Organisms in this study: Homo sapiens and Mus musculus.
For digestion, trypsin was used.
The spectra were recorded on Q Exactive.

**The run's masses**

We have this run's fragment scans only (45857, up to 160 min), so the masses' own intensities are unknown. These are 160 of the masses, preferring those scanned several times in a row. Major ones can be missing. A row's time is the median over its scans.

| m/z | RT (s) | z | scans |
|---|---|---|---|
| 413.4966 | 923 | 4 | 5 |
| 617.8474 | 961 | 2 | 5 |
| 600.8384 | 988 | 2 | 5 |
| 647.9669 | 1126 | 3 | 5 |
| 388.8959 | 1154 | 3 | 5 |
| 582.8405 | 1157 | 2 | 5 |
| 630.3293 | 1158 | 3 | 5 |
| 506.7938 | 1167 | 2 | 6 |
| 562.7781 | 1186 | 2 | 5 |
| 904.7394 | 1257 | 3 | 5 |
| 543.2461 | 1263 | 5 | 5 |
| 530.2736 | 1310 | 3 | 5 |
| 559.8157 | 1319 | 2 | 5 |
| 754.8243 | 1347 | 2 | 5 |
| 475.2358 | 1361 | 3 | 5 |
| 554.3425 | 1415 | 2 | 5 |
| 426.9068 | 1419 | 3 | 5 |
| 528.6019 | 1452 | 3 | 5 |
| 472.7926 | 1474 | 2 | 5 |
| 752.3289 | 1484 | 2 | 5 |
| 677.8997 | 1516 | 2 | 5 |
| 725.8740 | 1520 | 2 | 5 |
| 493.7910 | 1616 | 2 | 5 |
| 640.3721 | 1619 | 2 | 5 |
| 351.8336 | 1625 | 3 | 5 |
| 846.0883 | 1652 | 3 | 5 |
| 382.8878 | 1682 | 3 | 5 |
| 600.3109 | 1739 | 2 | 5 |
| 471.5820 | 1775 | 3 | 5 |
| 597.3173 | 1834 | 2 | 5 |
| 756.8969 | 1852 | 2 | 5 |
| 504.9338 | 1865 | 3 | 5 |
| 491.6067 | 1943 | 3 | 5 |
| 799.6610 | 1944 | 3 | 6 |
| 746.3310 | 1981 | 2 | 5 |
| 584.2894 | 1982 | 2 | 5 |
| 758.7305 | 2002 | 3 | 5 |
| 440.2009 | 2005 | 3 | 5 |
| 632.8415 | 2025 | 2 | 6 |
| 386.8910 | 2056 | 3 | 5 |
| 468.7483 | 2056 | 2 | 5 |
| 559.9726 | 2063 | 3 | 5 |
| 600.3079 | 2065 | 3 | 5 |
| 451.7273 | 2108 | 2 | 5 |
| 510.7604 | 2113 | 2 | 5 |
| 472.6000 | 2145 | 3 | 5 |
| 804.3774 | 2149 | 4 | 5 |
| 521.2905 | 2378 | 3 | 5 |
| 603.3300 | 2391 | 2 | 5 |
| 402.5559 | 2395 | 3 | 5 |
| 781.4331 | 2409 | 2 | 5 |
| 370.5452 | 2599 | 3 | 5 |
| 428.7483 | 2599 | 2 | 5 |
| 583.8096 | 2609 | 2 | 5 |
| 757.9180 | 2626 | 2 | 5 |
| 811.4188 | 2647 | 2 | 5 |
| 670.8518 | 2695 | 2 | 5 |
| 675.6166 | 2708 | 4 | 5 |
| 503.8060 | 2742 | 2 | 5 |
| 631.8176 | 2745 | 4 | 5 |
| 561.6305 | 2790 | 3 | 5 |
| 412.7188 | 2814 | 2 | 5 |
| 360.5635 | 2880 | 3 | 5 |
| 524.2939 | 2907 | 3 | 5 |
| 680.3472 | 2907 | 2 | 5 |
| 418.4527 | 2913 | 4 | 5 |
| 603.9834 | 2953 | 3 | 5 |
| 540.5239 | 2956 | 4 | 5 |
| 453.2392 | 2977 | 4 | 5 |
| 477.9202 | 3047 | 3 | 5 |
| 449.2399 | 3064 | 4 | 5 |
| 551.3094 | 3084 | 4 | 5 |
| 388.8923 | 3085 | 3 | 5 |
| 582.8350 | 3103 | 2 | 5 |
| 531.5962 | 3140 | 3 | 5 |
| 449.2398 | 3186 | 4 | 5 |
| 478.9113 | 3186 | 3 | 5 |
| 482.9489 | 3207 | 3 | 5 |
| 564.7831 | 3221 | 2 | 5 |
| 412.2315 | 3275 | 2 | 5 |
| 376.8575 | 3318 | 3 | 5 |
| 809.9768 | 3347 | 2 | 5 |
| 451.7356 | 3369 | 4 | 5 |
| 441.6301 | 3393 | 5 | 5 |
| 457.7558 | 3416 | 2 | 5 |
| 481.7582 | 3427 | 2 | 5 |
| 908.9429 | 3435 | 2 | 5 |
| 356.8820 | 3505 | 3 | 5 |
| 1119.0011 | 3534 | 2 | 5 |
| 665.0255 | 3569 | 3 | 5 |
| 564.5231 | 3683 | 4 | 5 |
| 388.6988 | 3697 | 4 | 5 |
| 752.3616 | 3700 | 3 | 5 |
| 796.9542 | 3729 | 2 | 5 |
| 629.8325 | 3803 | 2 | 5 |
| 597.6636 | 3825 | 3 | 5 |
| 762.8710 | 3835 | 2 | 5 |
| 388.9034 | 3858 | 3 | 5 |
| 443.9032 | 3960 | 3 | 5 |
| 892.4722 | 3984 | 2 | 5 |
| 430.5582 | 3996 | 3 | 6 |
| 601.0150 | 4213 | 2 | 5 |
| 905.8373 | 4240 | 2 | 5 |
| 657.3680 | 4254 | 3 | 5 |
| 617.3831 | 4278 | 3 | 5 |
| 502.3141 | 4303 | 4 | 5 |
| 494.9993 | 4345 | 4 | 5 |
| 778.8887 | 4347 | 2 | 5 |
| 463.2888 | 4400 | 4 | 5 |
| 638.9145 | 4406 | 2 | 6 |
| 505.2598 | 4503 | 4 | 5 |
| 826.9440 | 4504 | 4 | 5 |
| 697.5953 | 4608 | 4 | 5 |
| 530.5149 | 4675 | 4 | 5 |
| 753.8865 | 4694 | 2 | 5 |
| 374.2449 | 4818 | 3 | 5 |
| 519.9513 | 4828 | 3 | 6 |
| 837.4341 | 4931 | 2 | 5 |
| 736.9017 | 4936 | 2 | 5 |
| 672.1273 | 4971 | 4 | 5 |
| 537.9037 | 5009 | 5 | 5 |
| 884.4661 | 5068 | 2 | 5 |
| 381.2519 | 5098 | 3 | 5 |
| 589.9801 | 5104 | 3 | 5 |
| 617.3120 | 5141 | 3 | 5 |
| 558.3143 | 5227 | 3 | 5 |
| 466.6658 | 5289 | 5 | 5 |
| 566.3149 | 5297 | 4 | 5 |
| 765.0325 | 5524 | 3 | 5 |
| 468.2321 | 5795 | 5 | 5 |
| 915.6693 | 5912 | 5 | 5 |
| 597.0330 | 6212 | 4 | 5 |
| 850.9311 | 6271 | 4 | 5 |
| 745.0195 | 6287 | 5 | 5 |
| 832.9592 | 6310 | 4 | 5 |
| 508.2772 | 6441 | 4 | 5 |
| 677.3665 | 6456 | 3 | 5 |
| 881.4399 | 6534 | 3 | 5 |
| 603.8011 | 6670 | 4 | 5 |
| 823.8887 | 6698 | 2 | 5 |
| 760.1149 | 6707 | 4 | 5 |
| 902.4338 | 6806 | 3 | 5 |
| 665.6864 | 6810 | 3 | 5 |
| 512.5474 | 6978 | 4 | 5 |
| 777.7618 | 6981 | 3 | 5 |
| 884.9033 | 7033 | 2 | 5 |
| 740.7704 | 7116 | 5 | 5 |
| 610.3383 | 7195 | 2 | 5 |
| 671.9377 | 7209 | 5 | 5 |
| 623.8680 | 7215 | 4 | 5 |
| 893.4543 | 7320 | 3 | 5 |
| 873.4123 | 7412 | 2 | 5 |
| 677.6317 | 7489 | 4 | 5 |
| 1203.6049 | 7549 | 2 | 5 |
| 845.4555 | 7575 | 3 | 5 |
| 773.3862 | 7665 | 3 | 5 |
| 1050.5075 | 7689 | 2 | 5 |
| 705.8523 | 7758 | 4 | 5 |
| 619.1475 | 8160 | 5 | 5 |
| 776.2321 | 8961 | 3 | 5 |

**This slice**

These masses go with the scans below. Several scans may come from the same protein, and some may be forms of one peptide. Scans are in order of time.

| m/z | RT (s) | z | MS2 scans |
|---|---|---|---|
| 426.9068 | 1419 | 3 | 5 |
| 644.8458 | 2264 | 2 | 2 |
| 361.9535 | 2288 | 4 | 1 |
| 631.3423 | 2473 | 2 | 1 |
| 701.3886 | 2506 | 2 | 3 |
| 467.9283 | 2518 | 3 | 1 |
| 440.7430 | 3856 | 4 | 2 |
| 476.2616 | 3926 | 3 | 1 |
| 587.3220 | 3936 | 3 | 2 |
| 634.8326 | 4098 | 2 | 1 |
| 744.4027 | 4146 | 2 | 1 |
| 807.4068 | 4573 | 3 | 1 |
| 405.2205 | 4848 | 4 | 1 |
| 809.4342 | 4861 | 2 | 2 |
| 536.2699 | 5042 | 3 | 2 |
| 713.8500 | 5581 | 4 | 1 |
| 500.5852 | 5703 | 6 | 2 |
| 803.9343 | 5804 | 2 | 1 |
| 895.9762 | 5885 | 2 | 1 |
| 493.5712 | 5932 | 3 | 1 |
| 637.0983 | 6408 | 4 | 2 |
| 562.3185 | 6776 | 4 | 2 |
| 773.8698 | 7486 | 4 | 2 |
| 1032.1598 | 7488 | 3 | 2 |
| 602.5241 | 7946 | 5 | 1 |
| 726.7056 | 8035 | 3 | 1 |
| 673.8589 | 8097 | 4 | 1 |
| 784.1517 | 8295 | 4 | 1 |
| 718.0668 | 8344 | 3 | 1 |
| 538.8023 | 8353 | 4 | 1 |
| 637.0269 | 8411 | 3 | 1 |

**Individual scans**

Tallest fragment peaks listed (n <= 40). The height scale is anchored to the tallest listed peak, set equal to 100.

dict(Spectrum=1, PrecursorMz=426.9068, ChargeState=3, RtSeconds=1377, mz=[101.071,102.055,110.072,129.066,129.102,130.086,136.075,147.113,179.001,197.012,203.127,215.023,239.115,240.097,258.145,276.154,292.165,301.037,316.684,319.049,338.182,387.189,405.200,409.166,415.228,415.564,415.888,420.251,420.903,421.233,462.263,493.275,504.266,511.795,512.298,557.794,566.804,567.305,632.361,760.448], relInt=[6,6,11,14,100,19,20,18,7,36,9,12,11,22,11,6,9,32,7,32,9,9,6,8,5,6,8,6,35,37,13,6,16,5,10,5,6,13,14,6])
Leading candidate: QQVYKKVEEK
Confidence: 0.99
From: Trifunctional enzyme subunit alpha, mitochondrial (HADHA, P40939)
Fragment assignments:
a1: 101.071
imm. E: 102.055
y1-H2O: 129.102
y1-NH3: 130.086
imm. Y: 136.075
y1: 147.113
b2-H2O: 239.115
b2-NH3: 240.097
y2-H2O: 258.145
y2: 276.154
internal-YK: 292.165
y5++: 316.684
b3-H2O: 338.182
y3-H2O: 387.189
y3: 405.200
p-H2O+++: 420.903
p-NH3+++: 421.233
y7++: 462.263
b8-H2O++: 493.275
y4: 504.266
y8++: 511.795
b9-H2O++: 557.794
b9++: 566.804
y5: 632.361
y6: 760.448

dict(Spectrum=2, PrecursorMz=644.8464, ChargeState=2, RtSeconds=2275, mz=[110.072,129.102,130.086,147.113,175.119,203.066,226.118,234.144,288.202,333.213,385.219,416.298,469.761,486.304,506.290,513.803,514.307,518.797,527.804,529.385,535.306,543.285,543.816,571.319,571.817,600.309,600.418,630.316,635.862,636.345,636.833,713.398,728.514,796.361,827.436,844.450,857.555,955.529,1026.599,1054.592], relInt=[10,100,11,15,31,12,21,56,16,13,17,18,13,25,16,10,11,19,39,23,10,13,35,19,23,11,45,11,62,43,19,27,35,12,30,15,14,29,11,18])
Leading candidate: SDDNEKALKIR
Confidence: 0.99
From: Adenylate kinase 2, mitochondrial (AK2, P54819)
Fragment assignments:
y1: 175.119
b2: 203.066
y2: 288.202
y3: 416.298
y8++: 486.304
y4: 529.385
y9-NH3++: 535.306
y9++: 543.816
y5: 600.418
y6: 728.514
y7: 857.555
Probably co-isolated: RIDTNLNKVSK (2+), giving y1 147.113, y2 234.144, y3 333.213, b3 385.219, b5 600.309, b6 713.398, b7 827.436, b8 955.529

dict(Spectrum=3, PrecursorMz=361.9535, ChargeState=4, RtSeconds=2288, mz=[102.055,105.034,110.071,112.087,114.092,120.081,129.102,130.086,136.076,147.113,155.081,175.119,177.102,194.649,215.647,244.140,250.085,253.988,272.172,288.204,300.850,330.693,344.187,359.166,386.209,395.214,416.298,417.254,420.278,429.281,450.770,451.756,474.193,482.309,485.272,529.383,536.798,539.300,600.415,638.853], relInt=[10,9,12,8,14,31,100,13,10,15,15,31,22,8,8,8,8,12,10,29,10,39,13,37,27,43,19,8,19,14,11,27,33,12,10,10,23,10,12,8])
Relative to scan 2, this peptide measures about 156.11 Da heavier. Recurring here: scan 2's y1, y2, y3, y4 and y5. Shifted by that mass: scan 2's b2 to 359.166 (b3 here).
Leading candidate: RSDDNEKALKIR
Confidence: 0.99
From: Adenylate kinase 2, mitochondrial (AK2, P54819)
Fragment assignments:
imm. E: 102.055
imm. R-NH3: 112.087
y1: 175.119
b2: 244.140
y2: 288.204
b3: 359.166
y3: 416.298
y7-H2O++: 420.278
y7++: 429.281
b4: 474.193
y4: 529.383
y5: 600.415

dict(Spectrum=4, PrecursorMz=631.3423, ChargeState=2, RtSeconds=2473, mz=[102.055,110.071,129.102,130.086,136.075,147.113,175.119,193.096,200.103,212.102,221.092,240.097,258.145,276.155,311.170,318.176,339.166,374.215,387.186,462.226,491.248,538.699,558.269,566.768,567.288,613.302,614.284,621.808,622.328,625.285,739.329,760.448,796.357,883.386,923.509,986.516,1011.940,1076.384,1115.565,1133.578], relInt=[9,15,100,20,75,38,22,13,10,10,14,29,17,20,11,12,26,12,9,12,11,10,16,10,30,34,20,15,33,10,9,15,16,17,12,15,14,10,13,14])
Relative to scan 1, this peptide measures about 17.03 Da lighter. The peaks in common include that scan's y1, y2 and y6.
Leading candidate: (pyro)-QQVYKKVEEK
Confidence: 0.99
From: Trifunctional enzyme subunit alpha, mitochondrial (HADHA, P40939)
Fragment assignments:
imm. E: 102.055
y1-H2O: 129.102
y1-NH3: 130.086
imm. Y: 136.075
y1: 147.113
a2: 212.102
b2: 240.097
y2-H2O: 258.145
y2: 276.155
a3: 311.170
b3: 339.166
y3-H2O: 387.186
b5-NH3: 613.302
p-H2O++: 622.328
y6: 760.448
y7: 923.509
b8: 986.516
b9: 1115.565
Probably co-isolated: YGSGGGSKGGSISGGGYGSGGGK (3+), giving b2 221.092, y4 318.176, y6 462.226, y9 739.329, y10 796.357, y11 883.386

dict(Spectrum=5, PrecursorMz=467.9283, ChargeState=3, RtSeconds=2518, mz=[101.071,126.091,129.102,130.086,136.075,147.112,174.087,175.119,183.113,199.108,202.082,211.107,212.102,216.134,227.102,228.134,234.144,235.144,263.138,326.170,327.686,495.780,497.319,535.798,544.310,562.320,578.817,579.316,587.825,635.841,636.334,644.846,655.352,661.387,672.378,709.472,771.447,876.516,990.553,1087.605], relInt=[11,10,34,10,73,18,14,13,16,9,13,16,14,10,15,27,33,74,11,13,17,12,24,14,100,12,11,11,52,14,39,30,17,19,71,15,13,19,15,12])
Leading candidate: INSPNSKVNTLSK
Confidence: 0.99
From: Trifunctional enzyme subunit alpha, mitochondrial (HADHA, P40939)
Fragment assignments:
y1-H2O: 129.102
y1-NH3: 130.086
y1: 147.112
internal-NS-CO: 174.087
internal-NS: 202.082
b2-NH3: 211.107
internal-PN: 212.102
y2-H2O: 216.134
b2: 228.134
y2: 234.144
y9++: 495.780
y10-NH3++: 535.798
y10++: 544.310
y5: 562.320
y11-H2O++: 578.817
y11-NH3++: 579.316
y11++: 587.825
y12-H2O++: 635.841
y12-NH3++: 636.334
y12++: 644.846
y6: 661.387
y8: 876.516
y9: 990.553
y10: 1087.605

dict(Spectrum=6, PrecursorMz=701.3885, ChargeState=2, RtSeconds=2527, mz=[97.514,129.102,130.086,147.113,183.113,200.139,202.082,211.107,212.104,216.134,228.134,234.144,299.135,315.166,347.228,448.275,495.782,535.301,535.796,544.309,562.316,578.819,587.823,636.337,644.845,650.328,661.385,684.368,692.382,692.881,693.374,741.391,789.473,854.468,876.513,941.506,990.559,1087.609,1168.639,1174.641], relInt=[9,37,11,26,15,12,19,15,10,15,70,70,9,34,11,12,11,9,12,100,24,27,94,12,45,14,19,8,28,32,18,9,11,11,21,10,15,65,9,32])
The same neutral mass as scan 5, at another charge and at about the same time. The peaks in common include that scan's y6, y8, y9, y9++, y10, y10++, y11++ and y12++.
Leading candidate: INSPNSKVNTLSK
Confidence: 0.99
From: Trifunctional enzyme subunit alpha, mitochondrial (HADHA, P40939)
Fragment assignments:
y1-H2O: 129.102
y1-NH3: 130.086
y1: 147.113
a2: 200.139
internal-NS: 202.082
b2-NH3: 211.107
internal-PN: 212.104
y2-H2O: 216.134
b2: 228.134
y2: 234.144
internal-NSP: 299.135
b3: 315.166
y3: 347.228
y4: 448.275
y9++: 495.782
y10-H2O++: 535.301
y10-NH3++: 535.796
y10++: 544.309
y5: 562.316
y11-H2O++: 578.819
y11++: 587.823
y12-NH3++: 636.337
y12++: 644.845
y6: 661.385
p-H2O++: 692.382
p-H2O++ isotope: 692.881
b7: 741.391
y8: 876.513
y9: 990.559
y10: 1087.609
b11: 1168.639
y11: 1174.641

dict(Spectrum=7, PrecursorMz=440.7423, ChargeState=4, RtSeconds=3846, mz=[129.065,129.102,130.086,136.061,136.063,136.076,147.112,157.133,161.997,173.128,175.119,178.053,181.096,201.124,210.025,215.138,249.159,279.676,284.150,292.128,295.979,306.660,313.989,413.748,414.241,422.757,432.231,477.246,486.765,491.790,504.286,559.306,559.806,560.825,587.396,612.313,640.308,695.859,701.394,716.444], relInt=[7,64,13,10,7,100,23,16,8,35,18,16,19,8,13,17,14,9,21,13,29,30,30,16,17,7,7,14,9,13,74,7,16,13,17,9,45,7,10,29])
Leading candidate: SGKGFYIYQEGVKRK
Confidence: 0.99
From: Trifunctional enzyme subunit alpha, mitochondrial (HADHA, P40939)
Fragment assignments:
y1-H2O: 129.102
y1-NH3: 130.086
imm. Y: 136.076
y1: 147.112
internal-YQ: 292.128
y7-H2O++: 413.748
y7-NH3++: 414.241
y7++: 422.757
b5: 477.246
y8++: 504.286
y9++: 560.825
y5: 587.396
a6: 612.313
b6: 640.308
y6: 716.444

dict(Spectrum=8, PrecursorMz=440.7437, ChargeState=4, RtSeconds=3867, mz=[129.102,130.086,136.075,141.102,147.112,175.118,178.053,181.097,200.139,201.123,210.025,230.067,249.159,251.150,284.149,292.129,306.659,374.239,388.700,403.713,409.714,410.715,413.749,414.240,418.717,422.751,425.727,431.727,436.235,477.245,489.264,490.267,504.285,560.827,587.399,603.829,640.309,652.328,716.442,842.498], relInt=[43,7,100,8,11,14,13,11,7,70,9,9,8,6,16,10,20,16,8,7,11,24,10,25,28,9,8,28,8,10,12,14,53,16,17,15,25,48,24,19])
The same precursor as scan 7 and at about the same time. Recurring here: that scan's b5, b6, y1, y5, y6, y7++, y8++ and y9++.
Leading candidate: SGKGFYIYQEGVKRK
Confidence: 0.99
From: Trifunctional enzyme subunit alpha, mitochondrial (HADHA, P40939)
Fragment assignments:
y1-H2O: 129.102
y1-NH3: 130.086
imm. Y: 136.075
y1: 147.112
y7-H2O++: 413.749
y7-NH3++: 414.240
y7++: 422.751
p-H2O++++: 436.235
b5: 477.245
y8++: 504.285
y9++: 560.827
y5: 587.399
b6: 640.309
y6: 716.442

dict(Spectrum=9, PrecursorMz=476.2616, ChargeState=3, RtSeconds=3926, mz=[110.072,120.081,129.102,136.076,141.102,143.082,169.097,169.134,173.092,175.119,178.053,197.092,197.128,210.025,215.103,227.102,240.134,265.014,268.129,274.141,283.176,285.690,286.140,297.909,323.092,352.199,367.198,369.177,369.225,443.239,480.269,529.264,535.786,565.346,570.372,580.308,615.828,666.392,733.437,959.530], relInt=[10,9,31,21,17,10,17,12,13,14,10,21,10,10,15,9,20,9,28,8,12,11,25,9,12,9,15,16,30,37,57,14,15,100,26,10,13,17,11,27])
Leading candidate: VPAAEPEYPKGIR
Confidence: 0.99
From: Adenylate kinase 2, mitochondrial (AK2, P54819)
Fragment assignments:
imm. Y: 136.076
a2: 169.134
y1: 175.119
b2: 197.128
internal-PAA: 240.134
internal-PKG: 283.176
y5++: 285.690
internal-PAAE: 369.177
y12+++: 443.239
y8++: 480.269
y9-H2O++: 535.786
y5: 570.372
y10++: 580.308
y11++: 615.828
y6: 733.437
y8: 959.530

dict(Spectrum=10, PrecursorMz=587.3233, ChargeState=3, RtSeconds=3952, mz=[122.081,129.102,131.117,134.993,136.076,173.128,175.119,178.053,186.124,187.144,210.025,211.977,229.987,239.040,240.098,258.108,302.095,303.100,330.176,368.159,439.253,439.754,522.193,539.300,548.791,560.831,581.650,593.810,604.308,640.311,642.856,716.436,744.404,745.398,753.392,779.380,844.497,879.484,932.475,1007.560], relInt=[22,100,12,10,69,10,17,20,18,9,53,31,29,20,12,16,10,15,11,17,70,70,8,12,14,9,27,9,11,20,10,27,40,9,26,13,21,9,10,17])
The same neutral mass as scan 8, at another charge. Recurring here: that scan's b6, y6 and y9++.
Leading candidate: SGKGFYIYQEGVKRK
Confidence: 0.90
From: Trifunctional enzyme subunit alpha, mitochondrial (HADHA, P40939)
Fragment assignments:
y1-H2O: 129.102
imm. Y: 136.076
b4: 330.176
internal-GFY: 368.159
y13+++: 539.300
y9++: 560.831
p-NH3+++: 581.650
b6: 640.311
y6: 716.436
y12++: 744.404
b7: 753.392
y7: 844.497
y8: 1007.560

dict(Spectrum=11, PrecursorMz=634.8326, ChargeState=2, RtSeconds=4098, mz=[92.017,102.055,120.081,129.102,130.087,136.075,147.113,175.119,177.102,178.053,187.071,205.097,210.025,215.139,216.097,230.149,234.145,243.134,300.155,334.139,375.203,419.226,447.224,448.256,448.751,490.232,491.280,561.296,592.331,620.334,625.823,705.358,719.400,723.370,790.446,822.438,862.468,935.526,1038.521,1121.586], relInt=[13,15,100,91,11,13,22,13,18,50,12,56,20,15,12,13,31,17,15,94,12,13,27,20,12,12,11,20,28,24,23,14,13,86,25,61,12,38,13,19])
Leading candidate: FGELVMTKESK
Confidence: 0.99
From: Trifunctional enzyme subunit alpha, mitochondrial (HADHA, P40939)
Fragment assignments:
imm. E: 102.055
imm. F: 120.081
y1-H2O: 129.102
y1-NH3: 130.087
y1: 147.113
a2: 177.102
internal-GE: 187.071
b2: 205.097
internal-EL-CO: 215.139
internal-TK: 230.149
y2: 234.145
internal-EL: 243.134
internal-GEL: 300.155
b3: 334.139
a4: 419.226
b4: 447.224
internal-MTKE: 490.232
y4: 491.280
y10++: 561.296
y5: 592.331
p-H2O++: 625.823
y6-H2O: 705.358
y6: 723.370
y7: 822.438
y8: 935.526
y10: 1121.586

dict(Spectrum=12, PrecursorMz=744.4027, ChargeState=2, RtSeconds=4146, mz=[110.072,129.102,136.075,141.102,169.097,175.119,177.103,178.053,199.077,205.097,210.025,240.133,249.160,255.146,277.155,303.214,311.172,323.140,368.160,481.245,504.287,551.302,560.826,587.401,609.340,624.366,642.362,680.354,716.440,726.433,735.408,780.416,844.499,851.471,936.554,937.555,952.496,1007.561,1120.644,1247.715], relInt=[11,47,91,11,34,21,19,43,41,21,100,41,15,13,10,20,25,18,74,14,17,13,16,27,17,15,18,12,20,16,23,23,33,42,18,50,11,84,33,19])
Compared with scan 7, this peptide measures about 272.15 Da lighter. Shared peaks include scan 7's y5, y6, y8++ and y9++. Shifted by that mass: that scan's b5 to 205.097 (b2 here), b6 to 368.160 (b3 here).
Leading candidate: GFYIYQEGVKRK
Confidence: 0.99
From: Trifunctional enzyme subunit alpha, mitochondrial (HADHA, P40939)
Fragment assignments:
y1-H2O: 129.102
imm. Y: 136.075
a2: 177.103
b2: 205.097
internal-YI-CO: 249.160
internal-YI: 277.155
y2: 303.214
b3: 368.160
b4: 481.245
y8++: 504.287
y9++: 560.826
y5: 587.401
y10++: 642.362
y6: 716.440
y7: 844.499
y8: 1007.561
y9: 1120.644

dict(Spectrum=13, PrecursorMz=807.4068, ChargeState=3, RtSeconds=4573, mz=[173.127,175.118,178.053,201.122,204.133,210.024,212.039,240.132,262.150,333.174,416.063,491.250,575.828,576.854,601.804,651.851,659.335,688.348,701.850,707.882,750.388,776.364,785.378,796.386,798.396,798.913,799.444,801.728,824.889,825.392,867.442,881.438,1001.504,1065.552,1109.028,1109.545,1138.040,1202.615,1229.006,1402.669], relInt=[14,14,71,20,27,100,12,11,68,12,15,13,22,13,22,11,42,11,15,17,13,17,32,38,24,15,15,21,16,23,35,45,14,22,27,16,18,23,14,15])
Leading candidate: RAQRPTATYC(cam)AVTDGIPAASEGK
Confidence: 0.90
From: Mitochondrial mRNA pseudouridine synthase RPUSD3 (RPUSD3, Q6P087)
Fragment assignments:
y2: 204.133
internal-PAA: 240.132
y3: 333.174
y5: 491.250
y7: 659.335
b12++: 688.348
b14++: 796.386
p-NH3+++: 801.728
b15++: 824.889
b15++ isotope: 825.392
b16++: 881.438
b21++: 1109.028

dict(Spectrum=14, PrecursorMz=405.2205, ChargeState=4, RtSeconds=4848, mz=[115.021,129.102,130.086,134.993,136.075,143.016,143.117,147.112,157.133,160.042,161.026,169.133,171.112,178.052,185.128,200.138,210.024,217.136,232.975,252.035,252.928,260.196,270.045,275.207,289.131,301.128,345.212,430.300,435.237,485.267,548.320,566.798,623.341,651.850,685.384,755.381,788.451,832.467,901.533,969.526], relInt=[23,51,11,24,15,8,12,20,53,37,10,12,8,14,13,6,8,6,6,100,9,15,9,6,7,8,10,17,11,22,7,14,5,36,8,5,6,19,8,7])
Leading candidate: ALMGLYHGQVLC(cam)KK
Confidence: 0.99
From: Trifunctional enzyme subunit alpha, mitochondrial (HADHA, P40939)
Fragment assignments:
y1-H2O: 129.102
y1-NH3: 130.086
imm. Y: 136.075
y1: 147.112
a2: 157.133
b2: 185.128
y2: 275.207
y3: 435.237
y8++: 485.267
y4: 548.320
y9++: 566.798
y10++: 623.341
y11++: 651.850
y7: 832.467
y8: 969.526
Probably co-isolated: LAKLSDGVAVLK (3+), giving y2 260.196, y4 430.300, b7 685.384, y8 788.451, y9 901.533

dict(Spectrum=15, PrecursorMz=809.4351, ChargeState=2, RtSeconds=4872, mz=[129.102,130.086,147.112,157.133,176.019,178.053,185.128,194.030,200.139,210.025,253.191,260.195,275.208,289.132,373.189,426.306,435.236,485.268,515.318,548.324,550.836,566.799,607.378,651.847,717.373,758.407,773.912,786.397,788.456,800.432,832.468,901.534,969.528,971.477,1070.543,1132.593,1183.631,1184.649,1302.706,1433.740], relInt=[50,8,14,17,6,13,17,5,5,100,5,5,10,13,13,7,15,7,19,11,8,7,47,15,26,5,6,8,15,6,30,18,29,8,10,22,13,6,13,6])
The same neutral mass as scan 14, at another charge and at about the same time. Shared peaks include that scan's y2, y3, y4, y7, y8, y8++, y9++ and y11++.
Leading candidate: ALMGLYHGQVLC(cam)KK
Confidence: 0.99
From: Trifunctional enzyme subunit alpha, mitochondrial (HADHA, P40939)
Fragment assignments:
y1-H2O: 129.102
y1-NH3: 130.086
y1: 147.112
a2: 157.133
b2: 185.128
y2: 275.208
internal-C(cam)K: 289.132
b4: 373.189
y3: 435.236
y8++: 485.268
y4: 548.324
y9++: 566.799
y11++: 651.847
y12++: 717.373
y13++: 773.912
b7: 786.397
p-H2O++: 800.432
y7: 832.468
y8: 969.528
b9: 971.477
b10: 1070.543
y9: 1132.593
b11: 1183.631
y11: 1302.706
y12: 1433.740

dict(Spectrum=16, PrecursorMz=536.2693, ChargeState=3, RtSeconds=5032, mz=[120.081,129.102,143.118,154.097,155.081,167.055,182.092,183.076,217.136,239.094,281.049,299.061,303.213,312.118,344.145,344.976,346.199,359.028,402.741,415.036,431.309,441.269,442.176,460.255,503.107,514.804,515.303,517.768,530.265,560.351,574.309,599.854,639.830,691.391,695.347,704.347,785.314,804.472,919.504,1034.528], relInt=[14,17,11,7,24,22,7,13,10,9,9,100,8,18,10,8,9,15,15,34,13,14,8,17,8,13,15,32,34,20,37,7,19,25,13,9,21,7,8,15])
Leading candidate: QAEMLDDLMEKRK
Confidence: 0.99
From: Adenylate kinase 2, mitochondrial (AK2, P54819)
Fragment assignments:
y1-H2O: 129.102
b2-H2O: 182.092
b2-NH3: 183.076
y2: 303.213
b3-NH3: 312.118
internal-LDD: 344.145
y5++: 346.199
y6++: 402.741
y3: 431.309
b4-H2O: 442.176
y7++: 460.255
y8++: 517.768
p-H2O+++: 530.265
y4: 560.351
y9++: 574.309
y10++: 639.830
y5: 691.391
y11-H2O++: 695.347
y11++: 704.347
b7-H2O: 785.314
y6: 804.472
y7: 919.504
y8: 1034.528

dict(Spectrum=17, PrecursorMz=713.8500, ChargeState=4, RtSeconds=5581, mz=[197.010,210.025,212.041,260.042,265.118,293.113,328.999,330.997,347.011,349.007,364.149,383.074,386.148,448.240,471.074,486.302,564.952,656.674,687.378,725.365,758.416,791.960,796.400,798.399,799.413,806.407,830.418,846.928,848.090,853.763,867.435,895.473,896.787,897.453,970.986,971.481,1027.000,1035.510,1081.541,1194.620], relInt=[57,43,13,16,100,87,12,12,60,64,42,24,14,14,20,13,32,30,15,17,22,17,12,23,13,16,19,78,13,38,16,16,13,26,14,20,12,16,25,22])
Leading candidate: YEAAYGKQFTPC(cam)QLLADHANSPNKK selected as M+1
Confidence: 0.75
Close rivals: YEAAYGKQ(deam)FTPC(cam)QLLADHANSPNKK (0.20)
A deamidated peptide is hard to tell from a heavier isotope of the unmodified one.
From: Trifunctional enzyme subunit alpha, mitochondrial (HADHA, P40939)
Fragment assignments under the best match:
a2: 265.118
b2: 293.113
b3: 364.149
internal-PC(cam)Q: 386.148
y8++: 448.240
y4: 486.302
y15+++: 564.952
y6: 687.378
y7: 758.416
y14++: 798.399
y21+++: 806.407
y15++: 846.928
y23+++: 853.763
y8: 895.473
y24+++: 896.787
y16++: 897.453
y17++: 970.986
y17++ isotope: 971.481
y10: 1081.541
y11: 1194.620

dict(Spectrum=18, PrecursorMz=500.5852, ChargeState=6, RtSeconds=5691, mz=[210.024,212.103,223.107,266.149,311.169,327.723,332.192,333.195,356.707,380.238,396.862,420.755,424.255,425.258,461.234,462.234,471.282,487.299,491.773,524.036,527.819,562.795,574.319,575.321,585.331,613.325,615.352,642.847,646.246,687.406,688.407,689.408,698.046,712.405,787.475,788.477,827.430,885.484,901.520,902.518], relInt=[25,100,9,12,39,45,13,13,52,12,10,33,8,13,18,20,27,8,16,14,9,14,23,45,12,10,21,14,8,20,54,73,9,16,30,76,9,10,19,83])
Leading candidate: SYHEEFNPPKEPMKDDITGEPLIRR
Confidence: 0.90
From: Adenylate kinase 2, mitochondrial (AK2, P54819)
Fragment assignments:
a2: 223.107
y5++: 327.723
y7++: 420.755
y8++: 471.282
y9++: 527.819
y10++: 585.331
y11++: 642.847
b5: 646.246
y18+++: 698.046

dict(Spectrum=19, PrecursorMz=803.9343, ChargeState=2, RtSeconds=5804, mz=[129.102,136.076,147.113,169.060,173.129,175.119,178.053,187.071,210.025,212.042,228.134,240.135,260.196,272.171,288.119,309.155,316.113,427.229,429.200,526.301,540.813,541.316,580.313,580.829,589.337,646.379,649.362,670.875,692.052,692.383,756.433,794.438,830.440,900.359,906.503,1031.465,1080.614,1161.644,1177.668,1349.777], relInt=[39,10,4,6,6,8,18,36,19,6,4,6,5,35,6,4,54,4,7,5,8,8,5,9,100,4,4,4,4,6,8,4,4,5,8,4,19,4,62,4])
Leading candidate: unidentified

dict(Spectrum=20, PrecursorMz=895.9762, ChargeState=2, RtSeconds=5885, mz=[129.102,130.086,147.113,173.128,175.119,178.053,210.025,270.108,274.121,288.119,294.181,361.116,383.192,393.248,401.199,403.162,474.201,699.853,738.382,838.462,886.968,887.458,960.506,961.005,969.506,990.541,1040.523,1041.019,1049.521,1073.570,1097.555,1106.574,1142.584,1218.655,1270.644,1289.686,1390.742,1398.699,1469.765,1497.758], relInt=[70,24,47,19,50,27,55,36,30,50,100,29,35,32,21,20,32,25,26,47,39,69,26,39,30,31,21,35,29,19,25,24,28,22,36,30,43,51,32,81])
Leading candidate: DATLTALDRGQQQVFK
Confidence: 0.99
From: Trifunctional enzyme subunit alpha, mitochondrial (HADHA, P40939)
Fragment assignments:
y1-H2O: 129.102
y1-NH3: 130.086
y1: 147.113
b3-H2O: 270.108
b3: 288.119
y2: 294.181
b4-H2O: 383.192
y3: 393.248
b4: 401.199
b13++: 699.853
y15++: 838.462
p-H2O++: 886.968
p-NH3++: 887.458
y8: 990.541
b11: 1142.584
y10: 1218.655
b12: 1270.644
y11: 1289.686
y12: 1390.742
b13: 1398.699
a14: 1469.765
b14: 1497.758

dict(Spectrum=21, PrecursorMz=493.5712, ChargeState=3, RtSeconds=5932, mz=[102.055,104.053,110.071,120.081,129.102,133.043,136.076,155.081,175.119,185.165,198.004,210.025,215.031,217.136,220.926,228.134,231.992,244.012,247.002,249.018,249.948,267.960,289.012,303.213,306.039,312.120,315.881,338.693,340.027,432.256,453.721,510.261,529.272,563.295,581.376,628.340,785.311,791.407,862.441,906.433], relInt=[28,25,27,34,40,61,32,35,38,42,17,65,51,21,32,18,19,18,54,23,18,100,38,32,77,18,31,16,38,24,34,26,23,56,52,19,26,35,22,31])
Against scan 16, the neutral mass is about 128.09 Da lighter. Shifted by that mass, divided by the ion's charge: that scan's y2 to 175.119 (y1 here), y3 to 303.213 (y2 here), y4 to 432.256 (y3 here), y5 to 563.295 (y4 here), y6++ to 338.693 (y5++ here).
Leading candidate: QAEMLDDLMEKR
Confidence: 0.99
From: Adenylate kinase 2, mitochondrial (AK2, P54819)
Fragment assignments:
imm. E: 102.055
imm. M: 104.053
y1: 175.119
y2: 303.213
b3-NH3: 312.120
y5++: 338.693
y3: 432.256
y7++: 453.721
y8++: 510.261
y4: 563.295
b7-H2O: 785.311
y6: 791.407
y7: 906.433

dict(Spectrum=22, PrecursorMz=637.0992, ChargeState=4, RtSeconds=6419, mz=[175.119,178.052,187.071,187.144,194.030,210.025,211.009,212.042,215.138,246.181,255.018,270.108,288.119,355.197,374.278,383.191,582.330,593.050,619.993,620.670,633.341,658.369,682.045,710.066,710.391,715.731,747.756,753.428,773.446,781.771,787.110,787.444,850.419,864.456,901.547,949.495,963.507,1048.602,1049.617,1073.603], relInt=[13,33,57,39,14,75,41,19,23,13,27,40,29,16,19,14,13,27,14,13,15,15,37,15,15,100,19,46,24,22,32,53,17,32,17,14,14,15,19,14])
Against scan 20, this peptide measures about 754.43 Da heavier. Shared peaks include that scan's b3. Shifted by that mass: scan 20's y1 to 901.547 (y8 here), y2 to 1048.602 (y9 here).
Leading candidate: DATLTALDRGQQQVFKGLNDKVK
Confidence: 0.99
From: Trifunctional enzyme subunit alpha, mitochondrial (HADHA, P40939)
Fragment assignments:
b2: 187.071
internal-TL-CO: 187.144
internal-TL: 215.138
y2: 246.181
b3-H2O: 270.108
b3: 288.119
y3: 374.278
b4-H2O: 383.191
y15+++: 582.330
y16+++: 620.670
y17+++: 658.369
y18+++: 682.045
y19+++: 715.731
y20+++: 753.428
y7: 773.446
y21+++: 787.110
y21+++ isotope: 787.444
y8: 901.547
b18-NH3++: 963.507
y9: 1048.602

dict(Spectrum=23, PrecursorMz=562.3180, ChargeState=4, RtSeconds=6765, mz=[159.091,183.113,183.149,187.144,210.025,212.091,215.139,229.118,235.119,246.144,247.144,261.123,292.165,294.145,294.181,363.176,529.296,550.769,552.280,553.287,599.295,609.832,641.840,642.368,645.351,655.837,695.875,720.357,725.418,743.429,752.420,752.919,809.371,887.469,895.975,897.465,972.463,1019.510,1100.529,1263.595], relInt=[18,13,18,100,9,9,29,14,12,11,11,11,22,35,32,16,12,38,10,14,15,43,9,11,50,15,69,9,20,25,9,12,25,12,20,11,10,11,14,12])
Leading candidate: TILKDATLTALDRGQQQVFK
Confidence: 0.90
From: Trifunctional enzyme subunit alpha, mitochondrial (HADHA, P40939)
Fragment assignments:
a2: 187.144
b2: 215.139
internal-LD: 229.118
internal-VF: 247.144
y2: 294.181
y9++: 553.287
y10++: 609.832
y11++: 645.351
y12++: 695.875
b7-H2O: 725.418
b7: 743.429
y13++: 752.420
y13++ isotope: 752.919
y16++: 895.975

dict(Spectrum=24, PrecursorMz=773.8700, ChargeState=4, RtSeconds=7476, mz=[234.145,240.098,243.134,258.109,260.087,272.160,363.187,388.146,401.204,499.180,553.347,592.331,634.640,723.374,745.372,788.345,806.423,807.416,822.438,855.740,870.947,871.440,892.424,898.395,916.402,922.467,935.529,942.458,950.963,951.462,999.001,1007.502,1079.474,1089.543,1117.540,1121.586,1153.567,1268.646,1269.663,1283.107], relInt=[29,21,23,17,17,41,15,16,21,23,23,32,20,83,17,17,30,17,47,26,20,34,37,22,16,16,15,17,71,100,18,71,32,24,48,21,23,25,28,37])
Compared with scan 11, this peptide measures about 1823.80 Da heavier. Recurring here: scan 11's y2, y5, y6, y7, y8 and y10.
Leading candidate: TGIEQGSDAGYLC(cam)ESQKFGELVMTKESK
Confidence: 0.99
From: Trifunctional enzyme subunit alpha, mitochondrial (HADHA, P40939)
Fragment assignments:
y2: 234.145
internal-EQ-H2O: 240.098
internal-IE: 243.134
internal-EQ: 258.109
internal-GSD: 260.087
b3: 272.160
y3: 363.187
internal-QGSD: 388.146
b4: 401.204
y5: 592.331
y6: 723.374
y19+++: 745.372
b8: 788.345
y14++: 806.423
y7: 822.438
y15++: 870.947
b10-H2O: 898.395
b10: 916.402
y8: 935.529
y16-NH3++: 942.458
y16++: 950.963
y16++ isotope: 951.462
y17-NH3++: 999.001
y17++: 1007.502
b11: 1079.474
y19++: 1117.540
y10: 1121.586
y11: 1268.646

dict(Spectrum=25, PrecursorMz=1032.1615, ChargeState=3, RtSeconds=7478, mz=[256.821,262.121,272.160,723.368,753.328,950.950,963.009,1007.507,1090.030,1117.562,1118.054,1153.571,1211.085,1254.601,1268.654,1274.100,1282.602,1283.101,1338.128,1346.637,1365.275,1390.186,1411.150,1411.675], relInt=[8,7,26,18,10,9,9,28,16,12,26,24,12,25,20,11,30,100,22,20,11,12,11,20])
Leading candidate: TGIEQGSDAGYLC(cam)ESQKFGELVMTKESK selected as M+2
Confidence: 0.90
From: Trifunctional enzyme subunit alpha, mitochondrial (HADHA, P40939)
Fragment assignments:
b3: 272.160
y6: 723.368
y16++: 950.950
y17++: 1007.507
y11: 1268.654
y23-NH3++: 1274.100
y23++: 1282.602
y23++ isotope: 1283.101
y24-NH3++: 1338.128
y24++: 1346.637
y25++: 1411.150

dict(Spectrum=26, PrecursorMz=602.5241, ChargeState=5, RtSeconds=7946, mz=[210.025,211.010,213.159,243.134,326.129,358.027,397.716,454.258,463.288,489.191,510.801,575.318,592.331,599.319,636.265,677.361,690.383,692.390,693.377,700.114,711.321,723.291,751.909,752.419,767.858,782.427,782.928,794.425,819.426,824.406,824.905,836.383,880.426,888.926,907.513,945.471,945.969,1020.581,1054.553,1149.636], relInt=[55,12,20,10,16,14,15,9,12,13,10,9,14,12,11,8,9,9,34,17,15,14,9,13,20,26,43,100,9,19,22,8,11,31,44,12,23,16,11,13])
Leading candidate: VIGMHYFSPVDKMQLLEIITTEKTSK
Confidence: 0.90
From: Trifunctional enzyme subunit alpha, mitochondrial (HADHA, P40939)
Fragment assignments:
b2: 213.159
internal-GMH: 326.129
y7++: 397.716
y8++: 454.258
y4: 463.288
internal-GMHY: 489.191
y9++: 510.801
y10++: 575.318
y5: 592.331
y6: 693.377
y7: 794.425
y8: 907.513
y10: 1149.636

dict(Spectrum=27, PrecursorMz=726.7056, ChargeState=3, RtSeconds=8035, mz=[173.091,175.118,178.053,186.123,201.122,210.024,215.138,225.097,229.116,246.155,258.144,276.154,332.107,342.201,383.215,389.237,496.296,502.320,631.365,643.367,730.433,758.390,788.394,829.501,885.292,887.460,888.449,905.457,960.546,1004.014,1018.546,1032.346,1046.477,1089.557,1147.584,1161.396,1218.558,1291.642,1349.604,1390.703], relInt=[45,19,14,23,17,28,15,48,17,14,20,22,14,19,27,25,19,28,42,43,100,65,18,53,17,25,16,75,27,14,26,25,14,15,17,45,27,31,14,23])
Leading candidate: ATMDAGKLVSDEMVVELIEK
Confidence: 0.99
From: Adenylate kinase 2, mitochondrial (AK2, P54819)
Fragment assignments:
b2: 173.091
internal-GK: 186.123
internal-VE-CO: 201.122
internal-VE: 229.116
y2-H2O: 258.144
y2: 276.154
internal-SDE: 332.107
internal-VEL: 342.201
y3: 389.237
y4: 502.320
y5: 631.365
y6: 730.433
b8: 788.394
y7: 829.501
b9: 887.460
y8: 960.546
p++: 1089.557
b12: 1218.558
y11: 1291.642
b13: 1349.604
y12: 1390.703

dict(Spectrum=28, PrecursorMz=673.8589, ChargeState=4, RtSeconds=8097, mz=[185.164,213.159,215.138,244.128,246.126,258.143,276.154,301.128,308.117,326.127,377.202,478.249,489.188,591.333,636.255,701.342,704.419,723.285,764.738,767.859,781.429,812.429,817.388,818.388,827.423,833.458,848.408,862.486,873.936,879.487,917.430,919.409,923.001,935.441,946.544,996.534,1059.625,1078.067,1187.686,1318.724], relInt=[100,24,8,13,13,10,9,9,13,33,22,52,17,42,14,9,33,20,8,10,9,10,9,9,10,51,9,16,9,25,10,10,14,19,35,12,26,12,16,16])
Against scan 26, this peptide measures about 316.18 Da lighter. Shared peaks include scan 26's b2. Moved by the same mass: scan 26's y5 to 276.154 (y2 here), y6 to 377.202 (y3 here), y7 to 478.249 (y4 here), y8 to 591.333 (y5 here), y10 to 833.458 (y7 here).
Leading candidate: VIGMHYFSPVDKMQLLEIITTEK
Confidence: 0.99
From: Trifunctional enzyme subunit alpha, mitochondrial (HADHA, P40939)
Fragment assignments:
a2: 185.164
b2: 213.159
internal-IT: 215.138
internal-DK: 244.128
y2-H2O: 258.143
y2: 276.154
internal-HY: 301.128
internal-GMH: 326.127
y3: 377.202
y4: 478.249
internal-GMHY: 489.188
y5: 591.333
b6: 701.342
y6: 704.419
y19+++: 764.738
y13++: 781.429
b14++: 817.388
y21+++: 827.423
y7: 833.458
b7: 848.408
b15++: 873.936
y15++: 879.487
b8-H2O: 917.430
y16++: 923.001
b8: 935.441
y8: 946.544
y17++: 996.534
y9: 1059.625
y18++: 1078.067
y10: 1187.686
y11: 1318.724

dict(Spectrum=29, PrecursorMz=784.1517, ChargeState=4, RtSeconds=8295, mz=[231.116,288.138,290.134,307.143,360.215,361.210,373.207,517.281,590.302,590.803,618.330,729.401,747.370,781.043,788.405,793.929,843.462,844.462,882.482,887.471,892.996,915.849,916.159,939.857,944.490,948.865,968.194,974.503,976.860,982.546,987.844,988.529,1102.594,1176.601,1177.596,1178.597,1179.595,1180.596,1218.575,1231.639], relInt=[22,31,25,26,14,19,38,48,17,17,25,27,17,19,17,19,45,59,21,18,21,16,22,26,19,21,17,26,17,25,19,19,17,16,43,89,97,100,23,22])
Compared with scan 27, the neutral mass is about 955.48 Da heavier. Recurring here: that scan's b8, b9 and b12. Moved by the same mass: scan 27's y2 to 1231.639 (y10 here).
Leading candidate: ATMDAGKLVSDEMVVELIEKNLETPLC(cam)K
Confidence: 0.99
From: Adenylate kinase 2, mitochondrial (AK2, P54819)
Fragment assignments:
y2: 307.143
y4: 517.281
y5: 618.330
y12++: 729.401
y6: 747.370
b8: 788.405
y13++: 793.929
y14++: 843.462
b9: 887.471
y15++: 892.996
b10: 974.503
y26+++: 987.844
y9: 1102.594
b12: 1218.575
y10: 1231.639

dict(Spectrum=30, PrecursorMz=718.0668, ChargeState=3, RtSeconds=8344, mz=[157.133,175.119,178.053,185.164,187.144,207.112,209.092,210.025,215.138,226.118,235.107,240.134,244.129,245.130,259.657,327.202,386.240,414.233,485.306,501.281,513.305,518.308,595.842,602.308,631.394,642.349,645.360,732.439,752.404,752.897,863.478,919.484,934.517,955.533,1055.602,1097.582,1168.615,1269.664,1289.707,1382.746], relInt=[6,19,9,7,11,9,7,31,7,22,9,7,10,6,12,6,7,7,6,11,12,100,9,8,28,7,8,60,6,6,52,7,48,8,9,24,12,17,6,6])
Leading candidate: DKGLVEKLTAYAMTIPFVR
Confidence: 0.99
From: Trifunctional enzyme subunit alpha, mitochondrial (HADHA, P40939)
Fragment assignments:
y1: 175.119
internal-LT-CO: 187.144
internal-AY-CO: 207.112
internal-LT: 215.138
b2-H2O: 226.118
internal-AY: 235.107
b2: 244.129
internal-PF: 245.130
y4++: 259.657
a4: 386.240
b4: 414.233
a5: 485.306
y4-NH3: 501.281
b5: 513.305
y4: 518.308
y5: 631.394
b6: 642.349
b12++: 645.360
y6: 732.439
b14-H2O++: 752.404
b14-NH3++: 752.897
y7: 863.478
y8: 934.517
b10: 1055.602
y9: 1097.582
y10: 1168.615
y11: 1269.664
b12: 1289.707
y12: 1382.746

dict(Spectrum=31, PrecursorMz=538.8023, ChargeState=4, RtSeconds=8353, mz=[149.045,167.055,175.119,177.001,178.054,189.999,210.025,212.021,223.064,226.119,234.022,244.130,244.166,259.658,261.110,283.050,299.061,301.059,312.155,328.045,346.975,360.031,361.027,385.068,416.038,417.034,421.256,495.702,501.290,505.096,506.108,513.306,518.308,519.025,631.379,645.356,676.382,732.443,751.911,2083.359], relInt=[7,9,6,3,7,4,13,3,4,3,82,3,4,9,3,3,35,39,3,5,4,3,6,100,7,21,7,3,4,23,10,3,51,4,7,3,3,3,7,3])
The same neutral mass as scan 30, at another charge and at about the same time. Shared peaks include scan 30's b2, b5, b12++, y1, y4, y4++ and y6.
Leading candidate: DKGLVEKLTAYAMTIPFVR
Confidence: 0.90
From: Trifunctional enzyme subunit alpha, mitochondrial (HADHA, P40939)
Fragment assignments:
y1: 175.119
b2-H2O: 226.119
b2: 244.130
y4++: 259.658
y3: 421.256
y4-NH3: 501.290
b5: 513.306
y4: 518.308
b12++: 645.356
y6: 732.443

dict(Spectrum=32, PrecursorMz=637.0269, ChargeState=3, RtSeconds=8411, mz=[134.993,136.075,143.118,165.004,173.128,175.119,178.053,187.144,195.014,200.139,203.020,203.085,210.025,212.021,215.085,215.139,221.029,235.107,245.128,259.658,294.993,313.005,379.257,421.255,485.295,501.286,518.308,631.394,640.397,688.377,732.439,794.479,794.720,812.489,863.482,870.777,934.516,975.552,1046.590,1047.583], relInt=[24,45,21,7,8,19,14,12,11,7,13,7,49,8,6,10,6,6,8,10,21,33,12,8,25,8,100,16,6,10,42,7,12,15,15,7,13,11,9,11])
Relative to scan 30, this peptide measures about 243.12 Da lighter. The peaks in common include scan 30's y1, y4, y4++, y5, y6, y7 and y8. Shifted by that mass: that scan's b10 to 812.489 (b8 here), b12 to 1046.590 (b10 here).
Leading candidate: GLVEKLTAYAMTIPFVR
Confidence: 0.99
From: Trifunctional enzyme subunit alpha, mitochondrial (HADHA, P40939)
Fragment assignments:
imm. Y: 136.075
a2: 143.118
y1: 175.119
internal-LT-CO: 187.144
internal-AM: 203.085
internal-LT: 215.139
internal-AY: 235.107
internal-PF: 245.128
y4++: 259.658
y3: 421.255
y4-NH3: 501.286
y4: 518.308
y5: 631.394
b6: 640.397
y6: 732.439
b8-H2O: 794.479
b8: 812.489
y7: 863.482
y8: 934.516
b9: 975.552
b10: 1046.590

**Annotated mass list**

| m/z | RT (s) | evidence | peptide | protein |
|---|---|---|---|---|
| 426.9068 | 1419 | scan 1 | QQVYKKVEEK | HADHA |
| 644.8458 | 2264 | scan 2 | SDDNEKALKIR | AK2 |
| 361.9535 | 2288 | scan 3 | RSDDNEKALKIR | AK2 |
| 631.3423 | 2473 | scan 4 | (pyro)-QQVYKKVEEK | HADHA |
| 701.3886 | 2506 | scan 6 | INSPNSKVNTLSK | HADHA |
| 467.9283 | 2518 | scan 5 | INSPNSKVNTLSK | HADHA |
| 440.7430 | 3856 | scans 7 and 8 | SGKGFYIYQEGVKRK | HADHA |
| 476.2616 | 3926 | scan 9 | VPAAEPEYPKGIR | AK2 |
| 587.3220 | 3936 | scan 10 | SGKGFYIYQEGVKRK | HADHA |
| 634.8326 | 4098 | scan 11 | FGELVMTKESK | HADHA |
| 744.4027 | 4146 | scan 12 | GFYIYQEGVKRK | HADHA |
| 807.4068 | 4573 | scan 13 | RAQRPTATYC(cam)AVTDGIPAASEGK | RPUSD3 |
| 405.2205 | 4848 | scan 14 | ALMGLYHGQVLC(cam)KK | HADHA |
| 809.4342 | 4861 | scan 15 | ALMGLYHGQVLC(cam)KK | HADHA |
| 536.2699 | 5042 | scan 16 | QAEMLDDLMEKRK | AK2 |
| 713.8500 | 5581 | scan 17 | YEAAYGKQFTPC(cam)QLLADHANSPNKK selected as M+1 (uncertain) | HADHA |
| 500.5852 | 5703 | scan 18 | SYHEEFNPPKEPMKDDITGEPLIRR | AK2 |
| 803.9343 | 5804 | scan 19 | not assigned | - |
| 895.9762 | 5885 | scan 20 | DATLTALDRGQQQVFK | HADHA |
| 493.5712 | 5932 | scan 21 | QAEMLDDLMEKR | AK2 |
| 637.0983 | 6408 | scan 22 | DATLTALDRGQQQVFKGLNDKVK | HADHA |
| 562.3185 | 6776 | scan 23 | TILKDATLTALDRGQQQVFK | HADHA |
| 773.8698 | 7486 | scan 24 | TGIEQGSDAGYLC(cam)ESQKFGELVMTKESK | HADHA |
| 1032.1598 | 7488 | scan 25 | TGIEQGSDAGYLC(cam)ESQKFGELVMTKESK selected as M+2 | HADHA |
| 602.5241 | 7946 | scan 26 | VIGMHYFSPVDKMQLLEIITTEKTSK | HADHA |
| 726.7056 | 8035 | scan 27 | ATMDAGKLVSDEMVVELIEK | AK2 |
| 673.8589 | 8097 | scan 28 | VIGMHYFSPVDKMQLLEIITTEK | HADHA |
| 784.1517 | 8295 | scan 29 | ATMDAGKLVSDEMVVELIEKNLETPLC(cam)K | AK2 |
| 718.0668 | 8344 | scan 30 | DKGLVEKLTAYAMTIPFVR | HADHA |
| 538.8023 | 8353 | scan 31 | DKGLVEKLTAYAMTIPFVR | HADHA |
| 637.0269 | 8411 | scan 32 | GLVEKLTAYAMTIPFVR | HADHA |

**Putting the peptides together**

- Scans 1, 4, 5, 6, 7, 8, 10, 11, 12, 14, 15, 17, 20, 22, 23, 24, 25, 26, 28, 30, 31 and 32: 15 peptides of Trifunctional enzyme subunit alpha, mitochondrial (HADHA, P40939). These scans cover residues 54-66, 261-289, 310-351, 387-413, 494-519, 632-646 and 736-760 of its 763 residues.
- Scans 2, 3, 9, 16, 18, 21, 27 and 29: 8 peptides of Adenylate kinase 2, mitochondrial (AK2, P54819). These scans cover residues 5-17, 66-93, 107-119 and 151-186 of its 239 residues.